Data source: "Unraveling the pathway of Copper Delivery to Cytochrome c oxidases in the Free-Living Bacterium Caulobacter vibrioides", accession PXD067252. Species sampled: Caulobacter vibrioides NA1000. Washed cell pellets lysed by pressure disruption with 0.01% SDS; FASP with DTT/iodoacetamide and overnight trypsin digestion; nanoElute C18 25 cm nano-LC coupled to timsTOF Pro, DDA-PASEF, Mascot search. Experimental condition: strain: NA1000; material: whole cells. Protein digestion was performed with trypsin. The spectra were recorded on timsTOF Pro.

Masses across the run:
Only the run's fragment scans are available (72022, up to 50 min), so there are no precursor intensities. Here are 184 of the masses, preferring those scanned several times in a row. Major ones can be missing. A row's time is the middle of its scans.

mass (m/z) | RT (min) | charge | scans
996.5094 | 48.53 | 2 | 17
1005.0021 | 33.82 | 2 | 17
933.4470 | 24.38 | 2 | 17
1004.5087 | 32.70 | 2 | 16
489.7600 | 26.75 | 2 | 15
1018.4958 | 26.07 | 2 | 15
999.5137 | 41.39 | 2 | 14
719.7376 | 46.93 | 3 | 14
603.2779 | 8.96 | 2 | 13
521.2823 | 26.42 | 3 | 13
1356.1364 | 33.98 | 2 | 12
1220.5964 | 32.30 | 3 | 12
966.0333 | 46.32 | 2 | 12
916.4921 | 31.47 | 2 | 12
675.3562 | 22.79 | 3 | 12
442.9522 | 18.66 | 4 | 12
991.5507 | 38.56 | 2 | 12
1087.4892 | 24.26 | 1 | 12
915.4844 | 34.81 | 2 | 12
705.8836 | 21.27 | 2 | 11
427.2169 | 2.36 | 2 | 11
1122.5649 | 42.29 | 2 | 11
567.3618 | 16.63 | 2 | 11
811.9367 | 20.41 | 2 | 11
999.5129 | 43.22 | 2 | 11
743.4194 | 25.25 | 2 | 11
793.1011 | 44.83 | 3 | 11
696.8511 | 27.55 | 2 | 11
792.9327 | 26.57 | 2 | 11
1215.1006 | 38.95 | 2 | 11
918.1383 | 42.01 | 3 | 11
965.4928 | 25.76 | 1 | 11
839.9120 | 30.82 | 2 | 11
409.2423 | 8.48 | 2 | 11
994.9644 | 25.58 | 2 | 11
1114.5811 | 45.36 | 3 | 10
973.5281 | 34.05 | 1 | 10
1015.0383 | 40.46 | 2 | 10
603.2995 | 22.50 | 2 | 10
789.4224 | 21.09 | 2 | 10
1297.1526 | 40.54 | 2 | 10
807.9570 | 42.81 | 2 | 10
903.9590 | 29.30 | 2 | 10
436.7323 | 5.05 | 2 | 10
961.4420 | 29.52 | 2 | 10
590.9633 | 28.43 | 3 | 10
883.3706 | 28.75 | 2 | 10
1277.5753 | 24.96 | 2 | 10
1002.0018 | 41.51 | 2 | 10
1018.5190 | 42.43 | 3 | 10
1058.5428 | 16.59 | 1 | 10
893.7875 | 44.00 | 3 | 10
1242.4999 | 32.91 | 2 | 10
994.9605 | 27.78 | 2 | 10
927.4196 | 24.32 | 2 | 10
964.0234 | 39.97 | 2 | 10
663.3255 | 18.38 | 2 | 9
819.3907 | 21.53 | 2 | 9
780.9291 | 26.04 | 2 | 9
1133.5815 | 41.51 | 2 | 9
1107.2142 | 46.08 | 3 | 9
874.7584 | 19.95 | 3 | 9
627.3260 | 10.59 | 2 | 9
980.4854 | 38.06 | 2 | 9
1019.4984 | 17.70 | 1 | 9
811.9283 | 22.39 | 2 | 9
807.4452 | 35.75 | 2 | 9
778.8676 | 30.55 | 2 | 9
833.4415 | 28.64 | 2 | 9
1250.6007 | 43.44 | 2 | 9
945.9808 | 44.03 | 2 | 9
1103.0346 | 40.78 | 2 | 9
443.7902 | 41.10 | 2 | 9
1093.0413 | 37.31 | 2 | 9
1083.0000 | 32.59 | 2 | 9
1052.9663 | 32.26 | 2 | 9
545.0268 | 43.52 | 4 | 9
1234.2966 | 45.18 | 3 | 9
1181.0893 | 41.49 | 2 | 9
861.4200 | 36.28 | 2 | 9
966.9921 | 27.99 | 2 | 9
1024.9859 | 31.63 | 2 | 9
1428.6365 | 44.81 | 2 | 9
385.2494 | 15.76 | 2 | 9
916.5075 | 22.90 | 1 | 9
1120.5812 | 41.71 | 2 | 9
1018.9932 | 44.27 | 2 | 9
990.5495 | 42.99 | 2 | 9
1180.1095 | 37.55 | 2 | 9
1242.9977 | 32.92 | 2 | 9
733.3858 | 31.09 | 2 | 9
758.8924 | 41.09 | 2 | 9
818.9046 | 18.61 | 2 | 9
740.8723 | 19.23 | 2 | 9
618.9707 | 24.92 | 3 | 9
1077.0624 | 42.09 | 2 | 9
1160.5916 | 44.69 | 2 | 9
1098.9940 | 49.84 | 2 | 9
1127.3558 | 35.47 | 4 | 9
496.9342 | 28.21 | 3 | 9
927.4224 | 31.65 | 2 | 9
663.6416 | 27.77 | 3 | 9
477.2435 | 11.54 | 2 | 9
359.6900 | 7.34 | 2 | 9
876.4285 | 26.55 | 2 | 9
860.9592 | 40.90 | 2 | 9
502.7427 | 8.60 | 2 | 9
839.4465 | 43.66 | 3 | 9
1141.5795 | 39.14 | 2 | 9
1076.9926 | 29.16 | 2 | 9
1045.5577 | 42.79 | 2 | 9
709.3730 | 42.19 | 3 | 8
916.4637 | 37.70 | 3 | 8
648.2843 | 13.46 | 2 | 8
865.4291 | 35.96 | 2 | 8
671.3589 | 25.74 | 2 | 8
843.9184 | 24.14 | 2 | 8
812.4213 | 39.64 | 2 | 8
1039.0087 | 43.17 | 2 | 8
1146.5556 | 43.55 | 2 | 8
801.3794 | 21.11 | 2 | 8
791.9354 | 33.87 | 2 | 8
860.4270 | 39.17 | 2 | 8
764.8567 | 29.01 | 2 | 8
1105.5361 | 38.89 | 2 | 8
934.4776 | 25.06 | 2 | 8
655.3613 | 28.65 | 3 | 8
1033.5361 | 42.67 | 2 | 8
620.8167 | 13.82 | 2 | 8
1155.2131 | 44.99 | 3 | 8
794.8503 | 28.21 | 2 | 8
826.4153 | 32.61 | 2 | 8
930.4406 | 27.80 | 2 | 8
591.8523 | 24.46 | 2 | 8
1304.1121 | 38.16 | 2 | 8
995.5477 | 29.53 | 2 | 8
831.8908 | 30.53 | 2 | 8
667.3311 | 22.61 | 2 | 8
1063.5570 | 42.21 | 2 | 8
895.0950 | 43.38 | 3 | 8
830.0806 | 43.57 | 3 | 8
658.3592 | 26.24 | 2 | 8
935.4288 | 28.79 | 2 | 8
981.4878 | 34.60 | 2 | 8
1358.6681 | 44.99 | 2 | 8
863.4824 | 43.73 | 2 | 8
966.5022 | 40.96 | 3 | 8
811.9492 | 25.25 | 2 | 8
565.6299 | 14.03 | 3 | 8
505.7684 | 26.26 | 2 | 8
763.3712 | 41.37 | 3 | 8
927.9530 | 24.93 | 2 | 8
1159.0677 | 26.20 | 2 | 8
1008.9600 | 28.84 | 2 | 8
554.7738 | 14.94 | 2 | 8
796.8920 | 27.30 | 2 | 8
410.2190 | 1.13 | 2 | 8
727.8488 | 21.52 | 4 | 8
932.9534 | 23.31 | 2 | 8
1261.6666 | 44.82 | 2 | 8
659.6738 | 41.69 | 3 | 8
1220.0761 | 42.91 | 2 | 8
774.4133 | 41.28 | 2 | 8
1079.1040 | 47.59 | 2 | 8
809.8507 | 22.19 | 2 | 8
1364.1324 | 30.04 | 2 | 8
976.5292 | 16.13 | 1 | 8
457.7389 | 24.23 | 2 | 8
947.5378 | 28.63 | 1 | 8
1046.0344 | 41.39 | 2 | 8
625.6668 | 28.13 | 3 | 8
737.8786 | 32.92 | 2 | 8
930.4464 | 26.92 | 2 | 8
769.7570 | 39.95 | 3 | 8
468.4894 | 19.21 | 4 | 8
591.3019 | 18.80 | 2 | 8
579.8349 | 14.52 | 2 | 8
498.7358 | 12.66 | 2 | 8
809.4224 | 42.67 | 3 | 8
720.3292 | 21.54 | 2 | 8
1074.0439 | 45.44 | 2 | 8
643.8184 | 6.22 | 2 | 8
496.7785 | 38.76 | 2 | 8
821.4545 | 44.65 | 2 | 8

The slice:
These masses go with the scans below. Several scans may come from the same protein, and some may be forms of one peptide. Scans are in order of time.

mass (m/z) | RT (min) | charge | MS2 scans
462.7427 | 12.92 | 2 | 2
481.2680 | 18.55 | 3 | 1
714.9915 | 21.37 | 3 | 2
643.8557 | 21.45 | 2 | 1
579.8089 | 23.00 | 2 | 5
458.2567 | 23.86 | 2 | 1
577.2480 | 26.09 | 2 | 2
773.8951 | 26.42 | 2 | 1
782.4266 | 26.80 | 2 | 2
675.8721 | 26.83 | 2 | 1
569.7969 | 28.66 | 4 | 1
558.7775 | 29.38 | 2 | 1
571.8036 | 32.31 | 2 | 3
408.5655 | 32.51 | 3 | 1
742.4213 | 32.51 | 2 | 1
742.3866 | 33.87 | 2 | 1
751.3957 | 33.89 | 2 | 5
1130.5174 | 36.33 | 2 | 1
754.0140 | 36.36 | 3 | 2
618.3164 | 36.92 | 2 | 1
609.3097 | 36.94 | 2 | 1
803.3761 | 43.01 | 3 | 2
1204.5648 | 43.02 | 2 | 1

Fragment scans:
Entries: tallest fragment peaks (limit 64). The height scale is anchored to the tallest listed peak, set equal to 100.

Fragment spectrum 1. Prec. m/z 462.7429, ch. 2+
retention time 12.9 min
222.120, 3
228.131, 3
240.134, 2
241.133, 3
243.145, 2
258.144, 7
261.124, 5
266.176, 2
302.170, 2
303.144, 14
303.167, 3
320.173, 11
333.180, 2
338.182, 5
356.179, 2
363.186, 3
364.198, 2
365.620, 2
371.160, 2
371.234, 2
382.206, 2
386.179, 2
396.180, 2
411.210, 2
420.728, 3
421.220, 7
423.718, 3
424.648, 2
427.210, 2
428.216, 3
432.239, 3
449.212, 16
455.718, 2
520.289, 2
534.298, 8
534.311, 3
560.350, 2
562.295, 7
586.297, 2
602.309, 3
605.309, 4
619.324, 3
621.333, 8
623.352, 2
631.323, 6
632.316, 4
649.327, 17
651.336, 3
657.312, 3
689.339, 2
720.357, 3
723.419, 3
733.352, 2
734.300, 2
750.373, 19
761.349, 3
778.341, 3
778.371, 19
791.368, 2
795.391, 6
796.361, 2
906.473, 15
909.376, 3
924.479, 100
Putative peptide: YRELSEK [99%]
Fragment ions: y3 363.186, y5 605.309, b2 320.173, b3 449.212, b4 562.295, b5 649.327, b6 778.371, y2-H2O 258.144, b2-NH3 303.144, b5-H2O 631.323, b6-NH3 761.349, a3 421.220, a4 534.298, a5 621.333, a6 750.373, p 924.479

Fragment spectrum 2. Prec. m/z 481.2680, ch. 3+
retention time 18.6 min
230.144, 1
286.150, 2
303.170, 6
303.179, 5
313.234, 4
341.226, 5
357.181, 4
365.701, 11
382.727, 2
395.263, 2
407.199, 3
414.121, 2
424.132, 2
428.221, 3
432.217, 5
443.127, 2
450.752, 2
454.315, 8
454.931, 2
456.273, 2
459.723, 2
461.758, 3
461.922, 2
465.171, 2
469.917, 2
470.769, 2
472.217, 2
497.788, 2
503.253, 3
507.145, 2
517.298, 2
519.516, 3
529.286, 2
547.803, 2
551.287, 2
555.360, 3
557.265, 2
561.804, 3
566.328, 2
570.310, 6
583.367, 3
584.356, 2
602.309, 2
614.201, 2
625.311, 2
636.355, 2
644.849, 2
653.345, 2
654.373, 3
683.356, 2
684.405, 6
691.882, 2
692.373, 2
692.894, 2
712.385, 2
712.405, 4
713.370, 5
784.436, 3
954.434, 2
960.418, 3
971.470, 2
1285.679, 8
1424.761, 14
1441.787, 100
Putative peptide: RAILEEARAEQR [99%]
Fragment ions: y2 303.179, y3 432.217, y4 503.253, y6++ 365.701, y9++ 551.287, y11 1285.679, b3 341.226, b4 454.315, b5 583.367, b6 712.405, b10++ 570.310, y2-NH3 286.150, y6-H2O 712.385, y6-NH3 713.370, y6-NH3++ 357.181, y8-NH3 971.470, b5-NH3 566.328, b8-NH3++ 461.758, b10-NH3++ 561.804, a3 313.234, a5 555.360, a6 684.405, p 1441.787, internal EARA 428.221

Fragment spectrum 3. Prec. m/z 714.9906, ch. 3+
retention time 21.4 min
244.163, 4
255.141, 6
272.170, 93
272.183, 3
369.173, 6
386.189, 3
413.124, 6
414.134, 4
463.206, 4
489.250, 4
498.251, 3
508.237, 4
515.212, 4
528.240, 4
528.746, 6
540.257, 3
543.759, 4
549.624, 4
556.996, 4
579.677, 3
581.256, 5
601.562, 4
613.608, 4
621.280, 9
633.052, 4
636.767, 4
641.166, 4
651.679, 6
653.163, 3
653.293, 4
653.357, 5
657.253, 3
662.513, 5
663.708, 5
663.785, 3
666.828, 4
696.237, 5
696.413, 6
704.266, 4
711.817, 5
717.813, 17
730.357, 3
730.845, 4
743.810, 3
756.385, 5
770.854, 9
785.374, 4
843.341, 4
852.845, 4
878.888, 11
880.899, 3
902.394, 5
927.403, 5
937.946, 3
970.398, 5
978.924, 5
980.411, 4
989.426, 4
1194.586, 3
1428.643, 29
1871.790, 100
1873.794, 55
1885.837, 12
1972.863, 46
Putative peptide: AVSETDLADRYHTHC[+57.0215]DPR [90%]
Fragment ions: y2 272.170, y9++ 621.280, y12++ 770.854, y15 1885.837, y16 1972.863, b9 902.394, b15++ 878.888, b16 1871.790, y2-NH3 255.141, b4-H2O 369.173, b16-H2O++ 927.403, internal HC[+57.0215]D 413.124

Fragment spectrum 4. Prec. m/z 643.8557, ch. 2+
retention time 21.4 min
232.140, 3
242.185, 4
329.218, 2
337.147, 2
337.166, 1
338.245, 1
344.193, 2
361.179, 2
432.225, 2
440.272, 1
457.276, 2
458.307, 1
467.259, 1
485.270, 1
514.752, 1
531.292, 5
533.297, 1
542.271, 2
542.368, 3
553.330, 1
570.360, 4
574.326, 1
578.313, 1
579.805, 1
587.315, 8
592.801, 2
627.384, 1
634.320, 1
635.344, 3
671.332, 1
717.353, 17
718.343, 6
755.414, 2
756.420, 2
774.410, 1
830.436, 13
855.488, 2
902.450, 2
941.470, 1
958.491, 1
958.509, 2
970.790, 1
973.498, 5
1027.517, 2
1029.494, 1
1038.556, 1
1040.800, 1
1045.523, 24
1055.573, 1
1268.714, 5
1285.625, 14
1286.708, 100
Putative peptide: LKSQLGEVAEGR [99%]
Fragment ions: y2 232.140, y3 361.179, y4 432.225, y5 531.292, y7 717.353, y8 830.436, y9 958.491, y10 1045.523, y11++ 587.315, b2 242.185, b3 329.218, b4 457.276, b5 570.360, b6 627.384, b7 756.420, b8 855.488, b10 1055.573, y9-NH3 941.470, y10-H2O 1027.517, y10-NH3++ 514.752, y11-H2O++ 578.313, b5-NH3 553.330, b10-NH3 1038.556, a5 542.368, p-NH3++ 635.344, p 1286.708, internal KSQ 344.193

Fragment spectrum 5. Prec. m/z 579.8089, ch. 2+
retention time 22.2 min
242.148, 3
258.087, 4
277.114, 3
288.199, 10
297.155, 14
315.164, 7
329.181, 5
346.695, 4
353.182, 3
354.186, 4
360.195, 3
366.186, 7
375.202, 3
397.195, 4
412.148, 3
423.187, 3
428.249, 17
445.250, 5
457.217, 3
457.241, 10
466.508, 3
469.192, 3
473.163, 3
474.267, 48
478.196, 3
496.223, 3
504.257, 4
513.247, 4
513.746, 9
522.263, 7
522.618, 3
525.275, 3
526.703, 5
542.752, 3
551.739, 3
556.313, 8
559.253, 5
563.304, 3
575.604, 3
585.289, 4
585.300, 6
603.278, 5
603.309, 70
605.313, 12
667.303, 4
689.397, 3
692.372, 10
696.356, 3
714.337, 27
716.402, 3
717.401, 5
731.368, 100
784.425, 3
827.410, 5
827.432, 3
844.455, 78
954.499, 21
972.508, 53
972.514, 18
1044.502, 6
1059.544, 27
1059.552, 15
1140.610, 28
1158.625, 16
Putative peptide: VSQLQEGEIR [99%]
Fragment ions: y2 288.199, y4 474.267, y5 603.309, y6 731.368, y6++ 366.186, y7 844.455, y8 972.508, y9 1059.544, b3 315.164, b4 428.249, b5 556.313, y4-NH3 457.241, y5-H2O 585.300, y6-NH3 714.337, y7-NH3 827.432, y8-H2O 954.499, b3-H2O 297.155, internal QL 242.148, internal SQL 329.181

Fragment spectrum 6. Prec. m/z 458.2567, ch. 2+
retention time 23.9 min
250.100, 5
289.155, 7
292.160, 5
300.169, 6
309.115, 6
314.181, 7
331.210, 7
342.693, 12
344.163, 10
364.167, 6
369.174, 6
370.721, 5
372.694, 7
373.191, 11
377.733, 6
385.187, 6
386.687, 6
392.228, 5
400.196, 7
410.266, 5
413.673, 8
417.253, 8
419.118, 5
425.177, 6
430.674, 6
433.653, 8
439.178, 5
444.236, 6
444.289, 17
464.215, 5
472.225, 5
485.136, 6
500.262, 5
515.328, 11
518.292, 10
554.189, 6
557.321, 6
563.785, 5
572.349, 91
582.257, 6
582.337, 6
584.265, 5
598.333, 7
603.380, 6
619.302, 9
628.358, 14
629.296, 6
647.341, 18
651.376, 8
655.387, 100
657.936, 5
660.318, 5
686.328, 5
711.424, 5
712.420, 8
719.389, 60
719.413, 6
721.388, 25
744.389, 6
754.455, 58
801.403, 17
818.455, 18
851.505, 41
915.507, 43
Putative peptide: PVM[+15.9949]GAIVGR [99%]
Fragment ions: y3 331.210, y4 444.289, y5 515.328, y6 572.349, y7 719.389, y8 818.455, b3 344.163, b5 472.225, y3-NH3 314.181, y7-CH4SO 655.387, y8-CH4SO 754.455, p 915.507

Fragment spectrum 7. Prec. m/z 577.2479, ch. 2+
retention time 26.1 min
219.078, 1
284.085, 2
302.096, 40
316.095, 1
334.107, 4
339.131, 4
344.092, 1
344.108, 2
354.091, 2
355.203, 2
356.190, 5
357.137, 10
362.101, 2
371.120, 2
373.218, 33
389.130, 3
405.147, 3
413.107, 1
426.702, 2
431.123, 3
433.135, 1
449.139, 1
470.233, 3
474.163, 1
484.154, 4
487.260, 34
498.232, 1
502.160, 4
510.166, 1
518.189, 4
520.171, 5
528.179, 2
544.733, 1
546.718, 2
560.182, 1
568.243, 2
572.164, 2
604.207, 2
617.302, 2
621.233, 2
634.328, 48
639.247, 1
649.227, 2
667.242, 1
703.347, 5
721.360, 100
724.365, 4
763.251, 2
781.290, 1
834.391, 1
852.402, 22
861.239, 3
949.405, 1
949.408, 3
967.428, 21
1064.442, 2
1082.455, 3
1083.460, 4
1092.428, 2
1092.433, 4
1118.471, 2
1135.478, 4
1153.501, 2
Putative peptide: ADDMSFNPTR [99%]
Fragment ions: y3 373.218, y4 487.260, y5 634.328, y6 721.360, y7 852.402, y7++ 426.702, y8 967.428, y9 1082.455, b3 302.096, b4 433.135, b5 520.171, b6 667.242, y3-H2O 355.203, y3-NH3 356.190, y4-NH3 470.233, y5-NH3 617.302, y6-H2O 703.347, y7-H2O 834.391, y8-H2O 949.408, y9-H2O 1064.442, b3-H2O 284.085, b5-H2O 502.160, b6-H2O 649.227, a6 639.247, p-H2O++ 568.243, internal MS 219.078, internal DMS-H2O 316.095, internal DMS 334.107, internal DDM 362.101

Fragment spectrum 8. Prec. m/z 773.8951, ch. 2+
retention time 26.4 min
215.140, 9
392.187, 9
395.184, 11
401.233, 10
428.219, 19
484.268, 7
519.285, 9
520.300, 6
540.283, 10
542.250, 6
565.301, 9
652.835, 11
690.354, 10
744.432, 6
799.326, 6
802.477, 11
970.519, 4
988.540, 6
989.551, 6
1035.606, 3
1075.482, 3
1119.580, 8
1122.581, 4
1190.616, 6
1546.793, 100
Putative peptide: LENAMGEAVISREK [90%]
Fragment ions: y4 519.285, y7 802.477, y9 988.540, y10 1119.580, y11 1190.616, y12++ 652.835, b8-NH3 799.326, a2 215.140, p 1546.793, y9 M+1 989.551

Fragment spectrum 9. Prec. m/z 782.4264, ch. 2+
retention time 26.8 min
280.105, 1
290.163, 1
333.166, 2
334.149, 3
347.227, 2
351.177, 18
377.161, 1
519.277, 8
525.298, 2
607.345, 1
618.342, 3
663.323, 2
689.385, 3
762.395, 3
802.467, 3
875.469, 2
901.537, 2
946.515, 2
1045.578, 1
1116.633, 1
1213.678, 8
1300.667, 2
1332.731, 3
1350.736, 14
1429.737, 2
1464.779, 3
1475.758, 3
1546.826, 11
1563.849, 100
Putative peptide: VNHPSQVLAVGDTVK [99%]
Fragment ions: y3 347.227, y5 519.277, y6 618.342, y7 689.385, y8 802.467, y9 901.537, y11 1116.633, y12 1213.678, y12++ 607.345, y13 1350.736, y14 1464.779, b3 351.177, b6 663.323, b7 762.395, b8 875.469, b9 946.515, b10 1045.578, y13-H2O 1332.731, b3-H2O 333.166, b3-NH3 334.149, b13-H2O 1300.667, p 1563.849

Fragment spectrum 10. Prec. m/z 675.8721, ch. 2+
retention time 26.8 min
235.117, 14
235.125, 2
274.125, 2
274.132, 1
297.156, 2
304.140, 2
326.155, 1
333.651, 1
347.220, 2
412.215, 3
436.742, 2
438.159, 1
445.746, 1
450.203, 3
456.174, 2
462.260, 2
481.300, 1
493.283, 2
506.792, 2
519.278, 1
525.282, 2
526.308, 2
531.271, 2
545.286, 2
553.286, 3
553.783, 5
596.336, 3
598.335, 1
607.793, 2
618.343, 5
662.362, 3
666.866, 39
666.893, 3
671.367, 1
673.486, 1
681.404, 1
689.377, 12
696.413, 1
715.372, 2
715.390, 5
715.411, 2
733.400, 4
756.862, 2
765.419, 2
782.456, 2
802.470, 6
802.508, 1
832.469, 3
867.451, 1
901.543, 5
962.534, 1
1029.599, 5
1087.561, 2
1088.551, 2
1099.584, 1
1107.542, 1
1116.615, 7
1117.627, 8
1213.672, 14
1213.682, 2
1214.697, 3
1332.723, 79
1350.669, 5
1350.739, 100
Relative to scan 9, this peptide measures about 213.11 Da lighter. The peaks in common include that scan's y5, y6, y7, y8, y9, y11 and y12. Shifted by that mass: that scan's b6 to 450.203 (b4 here), b8 to 662.362 (b6 here), b9 to 733.400 (b7 here), b10 to 832.469 (b8 here).
Putative peptide: HPSQVLAVGDTVK [99%]
Fragment ions: y4 462.260, y5 519.278, y6 618.343, y7 689.377, y8 802.470, y9 901.543, y10 1029.599, y11 1116.615, y12 1213.682, b2 235.117, b4 450.203, b6 662.362, b7 733.400, b8 832.469, b11++ 553.286, y7-H2O 671.367, y10-NH3++ 506.792, y11-NH3 1099.584, y12-H2O++ 598.335, b3-H2O 304.140, b5-H2O 531.271, b7-H2O 715.390, b9-NH3++ 436.742, b11-H2O 1087.561, b11-NH3 1088.551, p-H2O++ 666.866, p 1350.739, y11 M+1 1117.627

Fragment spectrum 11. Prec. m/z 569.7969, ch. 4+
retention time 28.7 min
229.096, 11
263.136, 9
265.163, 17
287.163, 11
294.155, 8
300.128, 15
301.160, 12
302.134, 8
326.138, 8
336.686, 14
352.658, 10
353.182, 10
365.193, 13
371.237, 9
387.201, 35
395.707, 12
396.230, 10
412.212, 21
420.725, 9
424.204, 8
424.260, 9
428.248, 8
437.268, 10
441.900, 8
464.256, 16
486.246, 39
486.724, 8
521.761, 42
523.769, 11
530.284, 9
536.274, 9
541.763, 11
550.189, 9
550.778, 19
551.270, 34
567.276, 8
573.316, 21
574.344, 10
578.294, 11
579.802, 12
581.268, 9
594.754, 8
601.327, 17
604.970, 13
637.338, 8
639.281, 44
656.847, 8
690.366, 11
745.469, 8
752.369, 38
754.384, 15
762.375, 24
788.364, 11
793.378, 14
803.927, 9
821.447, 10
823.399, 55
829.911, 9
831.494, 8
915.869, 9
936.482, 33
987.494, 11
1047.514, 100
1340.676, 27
Putative peptide: AHVVGHAAGGNAGLQLALDHPDR [90%]
Fragment ions: y3 387.201, y5 639.281, y6 752.369, y7 823.399, y7++ 412.212, y8 936.482, y18+++ 604.970, b5 464.256, b6 601.327, b6++ 301.160, b7++ 336.686, b11++ 486.246, b12++ 521.761, b15 1340.676, y9-NH3 1047.514, y9-H2O++ 523.769, y17-NH3++ 829.911, b13-NH3++ 541.763, b17-NH3++ 754.384, internal VGH 294.155, internal AGGN 300.128, internal VGHA 365.193

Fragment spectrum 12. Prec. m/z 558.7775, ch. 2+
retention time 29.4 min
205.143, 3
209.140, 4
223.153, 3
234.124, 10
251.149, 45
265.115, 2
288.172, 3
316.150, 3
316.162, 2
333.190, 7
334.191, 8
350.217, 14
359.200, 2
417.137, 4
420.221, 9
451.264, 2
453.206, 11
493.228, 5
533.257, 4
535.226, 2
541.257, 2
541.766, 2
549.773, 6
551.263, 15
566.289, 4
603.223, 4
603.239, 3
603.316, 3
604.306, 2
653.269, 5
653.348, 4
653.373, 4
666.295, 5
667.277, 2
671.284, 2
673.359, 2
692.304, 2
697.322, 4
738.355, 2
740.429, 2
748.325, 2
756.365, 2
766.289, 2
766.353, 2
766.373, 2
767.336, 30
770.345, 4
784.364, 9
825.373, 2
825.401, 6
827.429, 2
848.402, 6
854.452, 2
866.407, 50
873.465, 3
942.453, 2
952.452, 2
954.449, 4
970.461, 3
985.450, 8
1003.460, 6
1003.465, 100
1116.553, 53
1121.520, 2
Putative peptide: LHVTDMSWK [99%]
Fragment ions: y2 333.190, y3 420.221, y4 551.263, y5 666.295, y6 767.336, y7 866.407, y8 1003.465, b2 251.149, b3 350.217, b4 451.264, b5 566.289, b6 697.322, b7 784.364, y2-NH3 316.162, y4-H2O 533.257, y7-H2O 848.402, y8-H2O 985.450, y8-H2O++ 493.228, b7-H2O 766.353, a2 223.153, a7 756.365, p-H2O++ 549.773, p 1116.553, internal VTD 316.150, internal HVTD 453.206

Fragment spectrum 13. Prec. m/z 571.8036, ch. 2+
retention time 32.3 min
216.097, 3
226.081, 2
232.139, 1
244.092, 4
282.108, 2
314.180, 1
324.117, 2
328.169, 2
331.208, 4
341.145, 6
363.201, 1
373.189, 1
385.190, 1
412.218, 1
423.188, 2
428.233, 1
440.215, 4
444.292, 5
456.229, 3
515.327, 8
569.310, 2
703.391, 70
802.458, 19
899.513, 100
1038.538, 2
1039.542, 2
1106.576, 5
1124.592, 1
Relative to scan 6, this peptide measures about 227.09 Da heavier. Shared peaks include scan 6's y3, y4 and y5.
Putative peptide: NEPVMGAIVGR [99%]
Fragment ions: y2 232.139, y3 331.208, y4 444.292, y5 515.327, y7 703.391, y8 802.458, y9 899.513, b2 244.092, b3 341.145, b4 440.215, y3-NH3 314.180, b2-H2O 226.081, b3-NH3 324.117, b4-NH3 423.188, a2 216.097, a4 412.218, internal PVM 328.169, internal MGAI 373.189, internal PVMG 385.190, internal PVMGA 456.229, internal PVMGAI 569.310

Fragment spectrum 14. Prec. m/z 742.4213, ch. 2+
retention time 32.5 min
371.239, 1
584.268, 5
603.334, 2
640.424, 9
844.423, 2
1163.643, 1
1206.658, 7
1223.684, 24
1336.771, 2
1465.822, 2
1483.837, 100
Putative peptide: FLPGSQVDIRPVR [90%]
Fragment ions: y3 371.239, y5 640.424, y11 1223.684, y12 1336.771, b8 844.423, y11-NH3 1206.658, y11-H2O++ 603.334, p 1483.837, internal PGSQVD 584.268

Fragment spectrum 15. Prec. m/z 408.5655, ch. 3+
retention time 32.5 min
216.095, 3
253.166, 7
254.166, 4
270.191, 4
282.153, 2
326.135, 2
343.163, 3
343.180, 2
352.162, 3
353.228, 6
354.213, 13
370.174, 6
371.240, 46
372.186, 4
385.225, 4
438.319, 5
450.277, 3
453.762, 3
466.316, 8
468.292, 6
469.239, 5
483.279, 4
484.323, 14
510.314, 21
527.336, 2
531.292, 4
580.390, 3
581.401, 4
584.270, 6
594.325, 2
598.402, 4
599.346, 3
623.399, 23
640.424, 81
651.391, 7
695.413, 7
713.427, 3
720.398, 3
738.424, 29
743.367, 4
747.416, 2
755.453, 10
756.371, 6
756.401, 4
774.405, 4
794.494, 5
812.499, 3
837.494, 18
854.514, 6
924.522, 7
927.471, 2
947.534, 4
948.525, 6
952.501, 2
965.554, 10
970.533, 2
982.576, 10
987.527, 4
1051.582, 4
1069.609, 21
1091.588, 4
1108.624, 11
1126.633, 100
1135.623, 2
Relative to scan 14, this peptide measures about 260.15 Da lighter. Shared peaks include that scan's y3 and y5. Shifted by that mass: scan 14's b8 to 584.270 (b6 here).
Putative peptide: PGSQVDIRPVR [99%]
Fragment ions: y3 371.240, y4 527.336, y5 640.424, y6 755.453, y7 854.514, y8 982.576, y9 1069.609, y10 1126.633, b4 370.174, b5 469.239, b6 584.270, y3-H2O 353.228, y3-NH3 354.213, y4-NH3 510.314, y5-NH3 623.399, y6-NH3 738.424, y7-NH3 837.494, y8-NH3 965.554, y8-NH3++ 483.279, y10-H2O 1108.624, b4-H2O 352.162, internal SQ 216.095, internal IR 270.191, internal QVD 343.163, internal GSQV 372.186, internal IRPV 466.316

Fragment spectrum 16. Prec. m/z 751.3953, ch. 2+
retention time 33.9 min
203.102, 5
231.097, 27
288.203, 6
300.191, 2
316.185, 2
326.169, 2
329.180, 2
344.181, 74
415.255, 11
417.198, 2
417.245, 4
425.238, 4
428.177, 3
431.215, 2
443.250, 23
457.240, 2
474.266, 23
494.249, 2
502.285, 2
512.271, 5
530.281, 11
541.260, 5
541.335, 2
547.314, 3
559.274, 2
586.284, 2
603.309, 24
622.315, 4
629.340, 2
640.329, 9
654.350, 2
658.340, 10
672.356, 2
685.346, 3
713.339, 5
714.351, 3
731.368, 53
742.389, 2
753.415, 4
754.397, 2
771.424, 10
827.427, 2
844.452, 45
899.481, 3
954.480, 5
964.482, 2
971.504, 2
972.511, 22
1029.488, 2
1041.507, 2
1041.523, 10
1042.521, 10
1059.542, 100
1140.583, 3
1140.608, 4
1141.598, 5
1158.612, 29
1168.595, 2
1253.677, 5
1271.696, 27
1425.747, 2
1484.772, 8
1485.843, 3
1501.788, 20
Against scan 5, the neutral mass is about 343.17 Da heavier. The peaks in common include scan 5's y2, y4, y5, y6, y7, y8 and y9. Moved by the same mass: scan 5's b3 to 658.340 (b6 here), b4 to 771.424 (b7 here), b5 to 899.481 (b8 here).
Putative peptide: TELVSQLQEGEIR [99%]
Fragment ions: y2 288.203, y3 417.245, y4 474.266, y5 603.309, y6 731.368, y7 844.452, y8 972.511, y9 1059.542, y10 1158.612, y11 1271.696, b2 231.097, b3 344.181, b4 443.250, b5 530.281, b6 658.340, b7 771.424, b8 899.481, y4-NH3 457.240, y5-NH3 586.284, y7-NH3 827.427, y9-H2O 1041.523, y9-NH3 1042.521, y10-H2O 1140.608, y11-H2O 1253.677, b3-H2O 326.169, b4-H2O 425.238, b5-H2O 512.271, b6-H2O 640.329, b7-H2O 753.415, b7-NH3 754.397, a2 203.102, a3 316.185, a4 415.255, a5 502.285, p-H2O++ 742.389, p 1501.788, internal LVS 300.191, internal SQL 329.180

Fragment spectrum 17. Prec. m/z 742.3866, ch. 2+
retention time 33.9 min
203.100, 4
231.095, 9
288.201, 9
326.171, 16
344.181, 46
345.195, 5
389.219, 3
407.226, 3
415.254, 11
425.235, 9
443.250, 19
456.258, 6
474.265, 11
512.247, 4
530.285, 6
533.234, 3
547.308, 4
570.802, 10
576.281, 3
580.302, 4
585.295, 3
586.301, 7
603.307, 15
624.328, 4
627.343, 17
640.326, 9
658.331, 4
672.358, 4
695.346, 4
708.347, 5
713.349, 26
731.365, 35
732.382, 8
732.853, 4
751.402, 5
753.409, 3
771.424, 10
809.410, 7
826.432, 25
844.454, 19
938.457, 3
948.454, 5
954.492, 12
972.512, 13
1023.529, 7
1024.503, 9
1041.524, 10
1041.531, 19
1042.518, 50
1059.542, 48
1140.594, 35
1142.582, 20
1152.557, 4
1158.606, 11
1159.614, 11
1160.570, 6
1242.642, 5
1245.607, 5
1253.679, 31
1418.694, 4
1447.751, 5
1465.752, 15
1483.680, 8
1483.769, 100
Putative peptide: unknown

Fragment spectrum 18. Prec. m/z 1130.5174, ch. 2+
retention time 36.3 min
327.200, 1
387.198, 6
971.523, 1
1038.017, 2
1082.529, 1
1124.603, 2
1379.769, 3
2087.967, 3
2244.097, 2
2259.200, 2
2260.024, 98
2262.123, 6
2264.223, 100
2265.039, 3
Putative peptide: GDIINGMDFNEAERVPDPDR [60%]
Fragment ions: y3 387.198, y18 2087.967, p 2260.024

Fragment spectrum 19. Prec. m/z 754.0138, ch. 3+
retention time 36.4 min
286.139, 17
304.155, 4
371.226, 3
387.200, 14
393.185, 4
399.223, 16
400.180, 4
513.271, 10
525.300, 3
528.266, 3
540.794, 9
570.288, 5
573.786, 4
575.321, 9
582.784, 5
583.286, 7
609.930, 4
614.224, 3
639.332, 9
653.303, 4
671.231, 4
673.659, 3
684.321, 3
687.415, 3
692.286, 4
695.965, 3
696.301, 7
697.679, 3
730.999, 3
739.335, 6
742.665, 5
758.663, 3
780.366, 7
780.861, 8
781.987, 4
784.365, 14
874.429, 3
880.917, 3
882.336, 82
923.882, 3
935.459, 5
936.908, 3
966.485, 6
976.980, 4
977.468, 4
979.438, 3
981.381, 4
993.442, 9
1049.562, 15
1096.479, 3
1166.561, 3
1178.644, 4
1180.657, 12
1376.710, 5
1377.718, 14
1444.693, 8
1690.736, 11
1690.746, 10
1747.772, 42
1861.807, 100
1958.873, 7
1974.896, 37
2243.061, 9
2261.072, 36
Putative peptide: GDIINGMDFNEAERVPDPDR [90%]
Fragment ions: y3 387.200, y12 1444.693, y13++ 780.366, y14 1690.746, y15 1747.772, y16 1861.807, y17 1974.896, b3 286.139, b4 399.223, b5 513.271, b6 570.288, y10-NH3 1166.561, y10-H2O++ 583.286, y17-NH3++ 979.438, a4 371.226, y13++ M+1 780.861

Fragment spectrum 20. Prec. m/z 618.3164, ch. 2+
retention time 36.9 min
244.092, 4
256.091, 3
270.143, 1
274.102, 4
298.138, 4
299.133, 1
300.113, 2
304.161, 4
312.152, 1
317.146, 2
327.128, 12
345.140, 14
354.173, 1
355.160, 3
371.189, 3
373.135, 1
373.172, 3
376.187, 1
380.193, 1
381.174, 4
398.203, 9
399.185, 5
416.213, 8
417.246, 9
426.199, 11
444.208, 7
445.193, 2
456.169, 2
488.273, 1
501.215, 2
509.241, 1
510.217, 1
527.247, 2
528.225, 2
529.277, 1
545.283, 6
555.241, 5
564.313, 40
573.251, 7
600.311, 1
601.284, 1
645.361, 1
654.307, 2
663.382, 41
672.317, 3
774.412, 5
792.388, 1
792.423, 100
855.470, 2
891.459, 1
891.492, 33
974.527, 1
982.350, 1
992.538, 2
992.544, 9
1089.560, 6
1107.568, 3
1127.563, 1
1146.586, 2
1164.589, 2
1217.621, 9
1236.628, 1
Putative peptide: AGDTVEVFLER [99%]
Fragment ions: y2 304.161, y3 417.246, y4 564.313, y5 663.382, y6 792.423, y7 891.492, y8 992.544, y9 1107.568, y10 1164.589, b3 244.092, b4 345.140, b5 444.208, b6 573.251, b7 672.317, y6-H2O 774.412, y8-H2O 974.527, y9-H2O 1089.560, y9-H2O++ 545.283, y10-H2O 1146.586, b4-H2O 327.128, b5-H2O 426.199, b6-H2O 555.241, b7-H2O 654.307, a4 317.146, a5 416.213, internal GDT-H2O 256.091, internal GDT 274.102, internal GDTV 373.172, internal EVF 376.187, internal DTVE 445.193

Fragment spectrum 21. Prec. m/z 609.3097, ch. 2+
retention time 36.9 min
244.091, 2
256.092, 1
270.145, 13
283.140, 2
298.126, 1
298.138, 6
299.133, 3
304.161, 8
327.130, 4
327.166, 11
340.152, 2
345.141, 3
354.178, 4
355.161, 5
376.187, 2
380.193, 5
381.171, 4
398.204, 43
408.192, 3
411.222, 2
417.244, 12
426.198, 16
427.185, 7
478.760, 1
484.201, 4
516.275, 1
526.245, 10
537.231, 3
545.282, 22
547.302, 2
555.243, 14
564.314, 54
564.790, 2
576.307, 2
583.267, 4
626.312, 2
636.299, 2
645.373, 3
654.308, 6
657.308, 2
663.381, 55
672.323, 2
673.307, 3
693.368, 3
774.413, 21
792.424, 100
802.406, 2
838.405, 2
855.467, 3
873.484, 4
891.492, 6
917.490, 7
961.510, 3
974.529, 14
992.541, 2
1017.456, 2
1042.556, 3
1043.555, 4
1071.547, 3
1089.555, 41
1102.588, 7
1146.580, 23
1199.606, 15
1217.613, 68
Against scan 20, the neutral mass is about 18.01 Da lighter. Shared peaks include that scan's b3, y2, y3, y4, y5, y6 and y7. Moved by the same mass: scan 20's b4 to 327.130, b5 to 426.198, b6 to 555.243, b7 to 654.308, y8 to 974.529.
Putative peptide: AGDT[-18.0106]VEVFLER [85%]
Fragment ions: y2 304.161, y3 417.244, y4 564.314, y5 663.381, y6 792.424, y7 891.492, y8 974.529, y9 1089.555, y9++ 545.282, y10 1146.580, b3 244.091, b4 327.130, b5 426.198, b6 555.243, b7 654.308, y5-H2O 645.373, y6-H2O 774.413, y7-H2O 873.484, y8-H2O++ 478.760, y9-H2O 1071.547, y10-H2O++ 564.790, b6-H2O 537.231, b7-H2O 636.299, a4 299.133, a5 398.204, a7 626.312, p 1217.613, internal GDT[-18.0106] 256.092, internal DT[-18.0106]V 298.138, internal GDT[-18.0106]V 355.161, internal EVF 376.187, internal T[-18.0106]VEV 411.222, internal DT[-18.0106]VE 427.185

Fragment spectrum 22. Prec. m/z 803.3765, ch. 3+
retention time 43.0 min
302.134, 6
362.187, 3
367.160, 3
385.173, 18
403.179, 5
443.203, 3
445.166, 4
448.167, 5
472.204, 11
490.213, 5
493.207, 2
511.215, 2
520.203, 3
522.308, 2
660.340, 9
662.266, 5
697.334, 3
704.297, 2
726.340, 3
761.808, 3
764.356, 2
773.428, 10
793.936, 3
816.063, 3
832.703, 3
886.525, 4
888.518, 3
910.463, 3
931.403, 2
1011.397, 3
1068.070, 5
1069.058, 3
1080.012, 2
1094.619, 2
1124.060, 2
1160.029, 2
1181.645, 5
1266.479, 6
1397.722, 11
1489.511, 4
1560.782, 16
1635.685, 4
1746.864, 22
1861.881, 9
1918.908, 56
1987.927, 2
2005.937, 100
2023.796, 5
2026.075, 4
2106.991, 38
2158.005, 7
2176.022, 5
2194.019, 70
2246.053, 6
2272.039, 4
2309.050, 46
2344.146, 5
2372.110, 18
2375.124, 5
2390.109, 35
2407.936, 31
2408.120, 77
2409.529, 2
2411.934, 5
Putative peptide: VDSTSGDWYDTSAHLLWIGER [99%]
Fragment ions: y5 660.340, y6 773.428, y7 886.525, y9 1094.619, y10 1181.645, y12 1397.722, y13 1560.782, y14 1746.864, y15 1861.881, y16 1918.908, y17 2005.937, y18 2106.991, y19 2194.019, y20 2309.050, b3 302.134, b4 403.179, b5 490.213, b7 662.266, b9 1011.397, b14++ 761.808, b15 1635.685, y17-H2O 1987.927, y19-H2O 2176.022, b4-H2O 385.173, b5-H2O 472.204, p 2408.120

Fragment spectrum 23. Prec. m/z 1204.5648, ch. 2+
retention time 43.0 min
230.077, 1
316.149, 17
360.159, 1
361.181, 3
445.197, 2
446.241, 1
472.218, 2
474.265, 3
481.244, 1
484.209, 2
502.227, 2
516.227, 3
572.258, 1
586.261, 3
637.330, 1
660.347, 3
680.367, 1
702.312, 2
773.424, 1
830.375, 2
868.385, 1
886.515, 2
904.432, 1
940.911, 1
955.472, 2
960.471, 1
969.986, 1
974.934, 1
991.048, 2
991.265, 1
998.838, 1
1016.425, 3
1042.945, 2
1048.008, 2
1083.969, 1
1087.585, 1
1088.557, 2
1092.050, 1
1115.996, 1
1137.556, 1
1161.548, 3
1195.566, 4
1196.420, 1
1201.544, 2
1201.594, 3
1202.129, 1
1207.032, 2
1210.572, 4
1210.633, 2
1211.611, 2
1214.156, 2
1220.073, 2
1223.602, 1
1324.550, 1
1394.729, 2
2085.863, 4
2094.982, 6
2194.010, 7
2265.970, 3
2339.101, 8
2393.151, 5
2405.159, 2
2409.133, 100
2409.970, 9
The same neutral mass as scan 22, at another charge and at about the same time. Recurring here: that scan's y5, y6, y7 and y19.
Putative peptide: VDSTSGDWYDTSAHLLWIGER [90%]
Fragment ions: y3 361.181, y4 474.265, y5 660.347, y6 773.424, y7 886.515, y19 2194.010

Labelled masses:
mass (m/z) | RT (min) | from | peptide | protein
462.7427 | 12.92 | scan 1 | YRELSEK | Phospho-2-dehydro-3-deoxyheptonate aldolase (A0A0H3CBY3)
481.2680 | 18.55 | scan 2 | RAILEEARAEQR | 30S ribosomal protein S1 (A0A0H3CCW5)
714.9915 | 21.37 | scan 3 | AVSETDLADRYHTHC[+57.0215]DPR | Phospho-2-dehydro-3-deoxyheptonate aldolase (A0A0H3CBY3)
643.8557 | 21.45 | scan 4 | LKSQLGEVAEGR | Phospho-2-dehydro-3-deoxyheptonate aldolase (A0A0H3CBY3)
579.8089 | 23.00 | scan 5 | VSQLQEGEIR | 30S ribosomal protein S1 (A0A0H3CCW5)
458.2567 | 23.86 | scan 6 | PVM[+15.9949]GAIVGR | 30S ribosomal protein S1 (A0A0H3CCW5)
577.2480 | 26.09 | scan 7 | ADDMSFNPTR | 30S ribosomal protein S1 (A0A0H3CCW5)
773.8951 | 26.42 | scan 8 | LENAMGEAVISREK | 30S ribosomal protein S1 (A0A0H3CCW5)
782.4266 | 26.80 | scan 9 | VNHPSQVLAVGDTVK | 30S ribosomal protein S1 (A0A0H3CCW5)
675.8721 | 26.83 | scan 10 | HPSQVLAVGDTVK | 30S ribosomal protein S1 (A0A0H3CCW5)
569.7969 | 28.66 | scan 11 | AHVVGHAAGGNAGLQLALDHPDR | rutD
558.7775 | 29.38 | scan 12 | LHVTDMSWK | 30S ribosomal protein S1 (A0A0H3CCW5)
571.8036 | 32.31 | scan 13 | NEPVMGAIVGR | 30S ribosomal protein S1 (A0A0H3CCW5)
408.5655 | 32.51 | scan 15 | PGSQVDIRPVR | 30S ribosomal protein S1 (A0A0H3CCW5)
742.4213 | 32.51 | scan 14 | FLPGSQVDIRPVR | 30S ribosomal protein S1 (A0A0H3CCW5)
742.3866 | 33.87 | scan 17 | unlabelled | -
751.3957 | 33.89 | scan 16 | TELVSQLQEGEIR | 30S ribosomal protein S1 (A0A0H3CCW5)
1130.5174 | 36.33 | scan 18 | GDIINGMDFNEAERVPDPDR (uncertain) | Phospho-2-dehydro-3-deoxyheptonate aldolase (A0A0H3CBY3), if the peptide is right
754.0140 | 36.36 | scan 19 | GDIINGMDFNEAERVPDPDR | Phospho-2-dehydro-3-deoxyheptonate aldolase (A0A0H3CBY3)
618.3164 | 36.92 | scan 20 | AGDTVEVFLER | 30S ribosomal protein S1 (A0A0H3CCW5)
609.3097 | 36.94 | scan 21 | AGDT[-18.0106]VEVFLER | 30S ribosomal protein S1 (A0A0H3CCW5)
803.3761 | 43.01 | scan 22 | VDSTSGDWYDTSAHLLWIGER | Phospho-2-dehydro-3-deoxyheptonate aldolase (A0A0H3CBY3)
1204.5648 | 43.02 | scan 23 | VDSTSGDWYDTSAHLLWIGER | Phospho-2-dehydro-3-deoxyheptonate aldolase (A0A0H3CBY3)

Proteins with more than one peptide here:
- Scans 1, 3, 4, 19, 22 and 23: 5 peptides of Phospho-2-dehydro-3-deoxyheptonate aldolase (CCNA_02385, A0A0H3CBY3). These scans cover residues 50-61, 135-154, 200-206, 250-270 and 412-429 of its 459 residues. Scan 18 may belong here too.
- Scans 2, 5, 6, 7, 8, 9, 10, 12, 13, 14, 15, 16, 20 and 21: 13 peptides of 30S ribosomal protein S1 (CCNA_03702, A0A0H3CCW5). These scans cover residues 2-11, 74-98, 115-125, 140-152, 181-205, 228-236 and 238-252 of its 569 residues.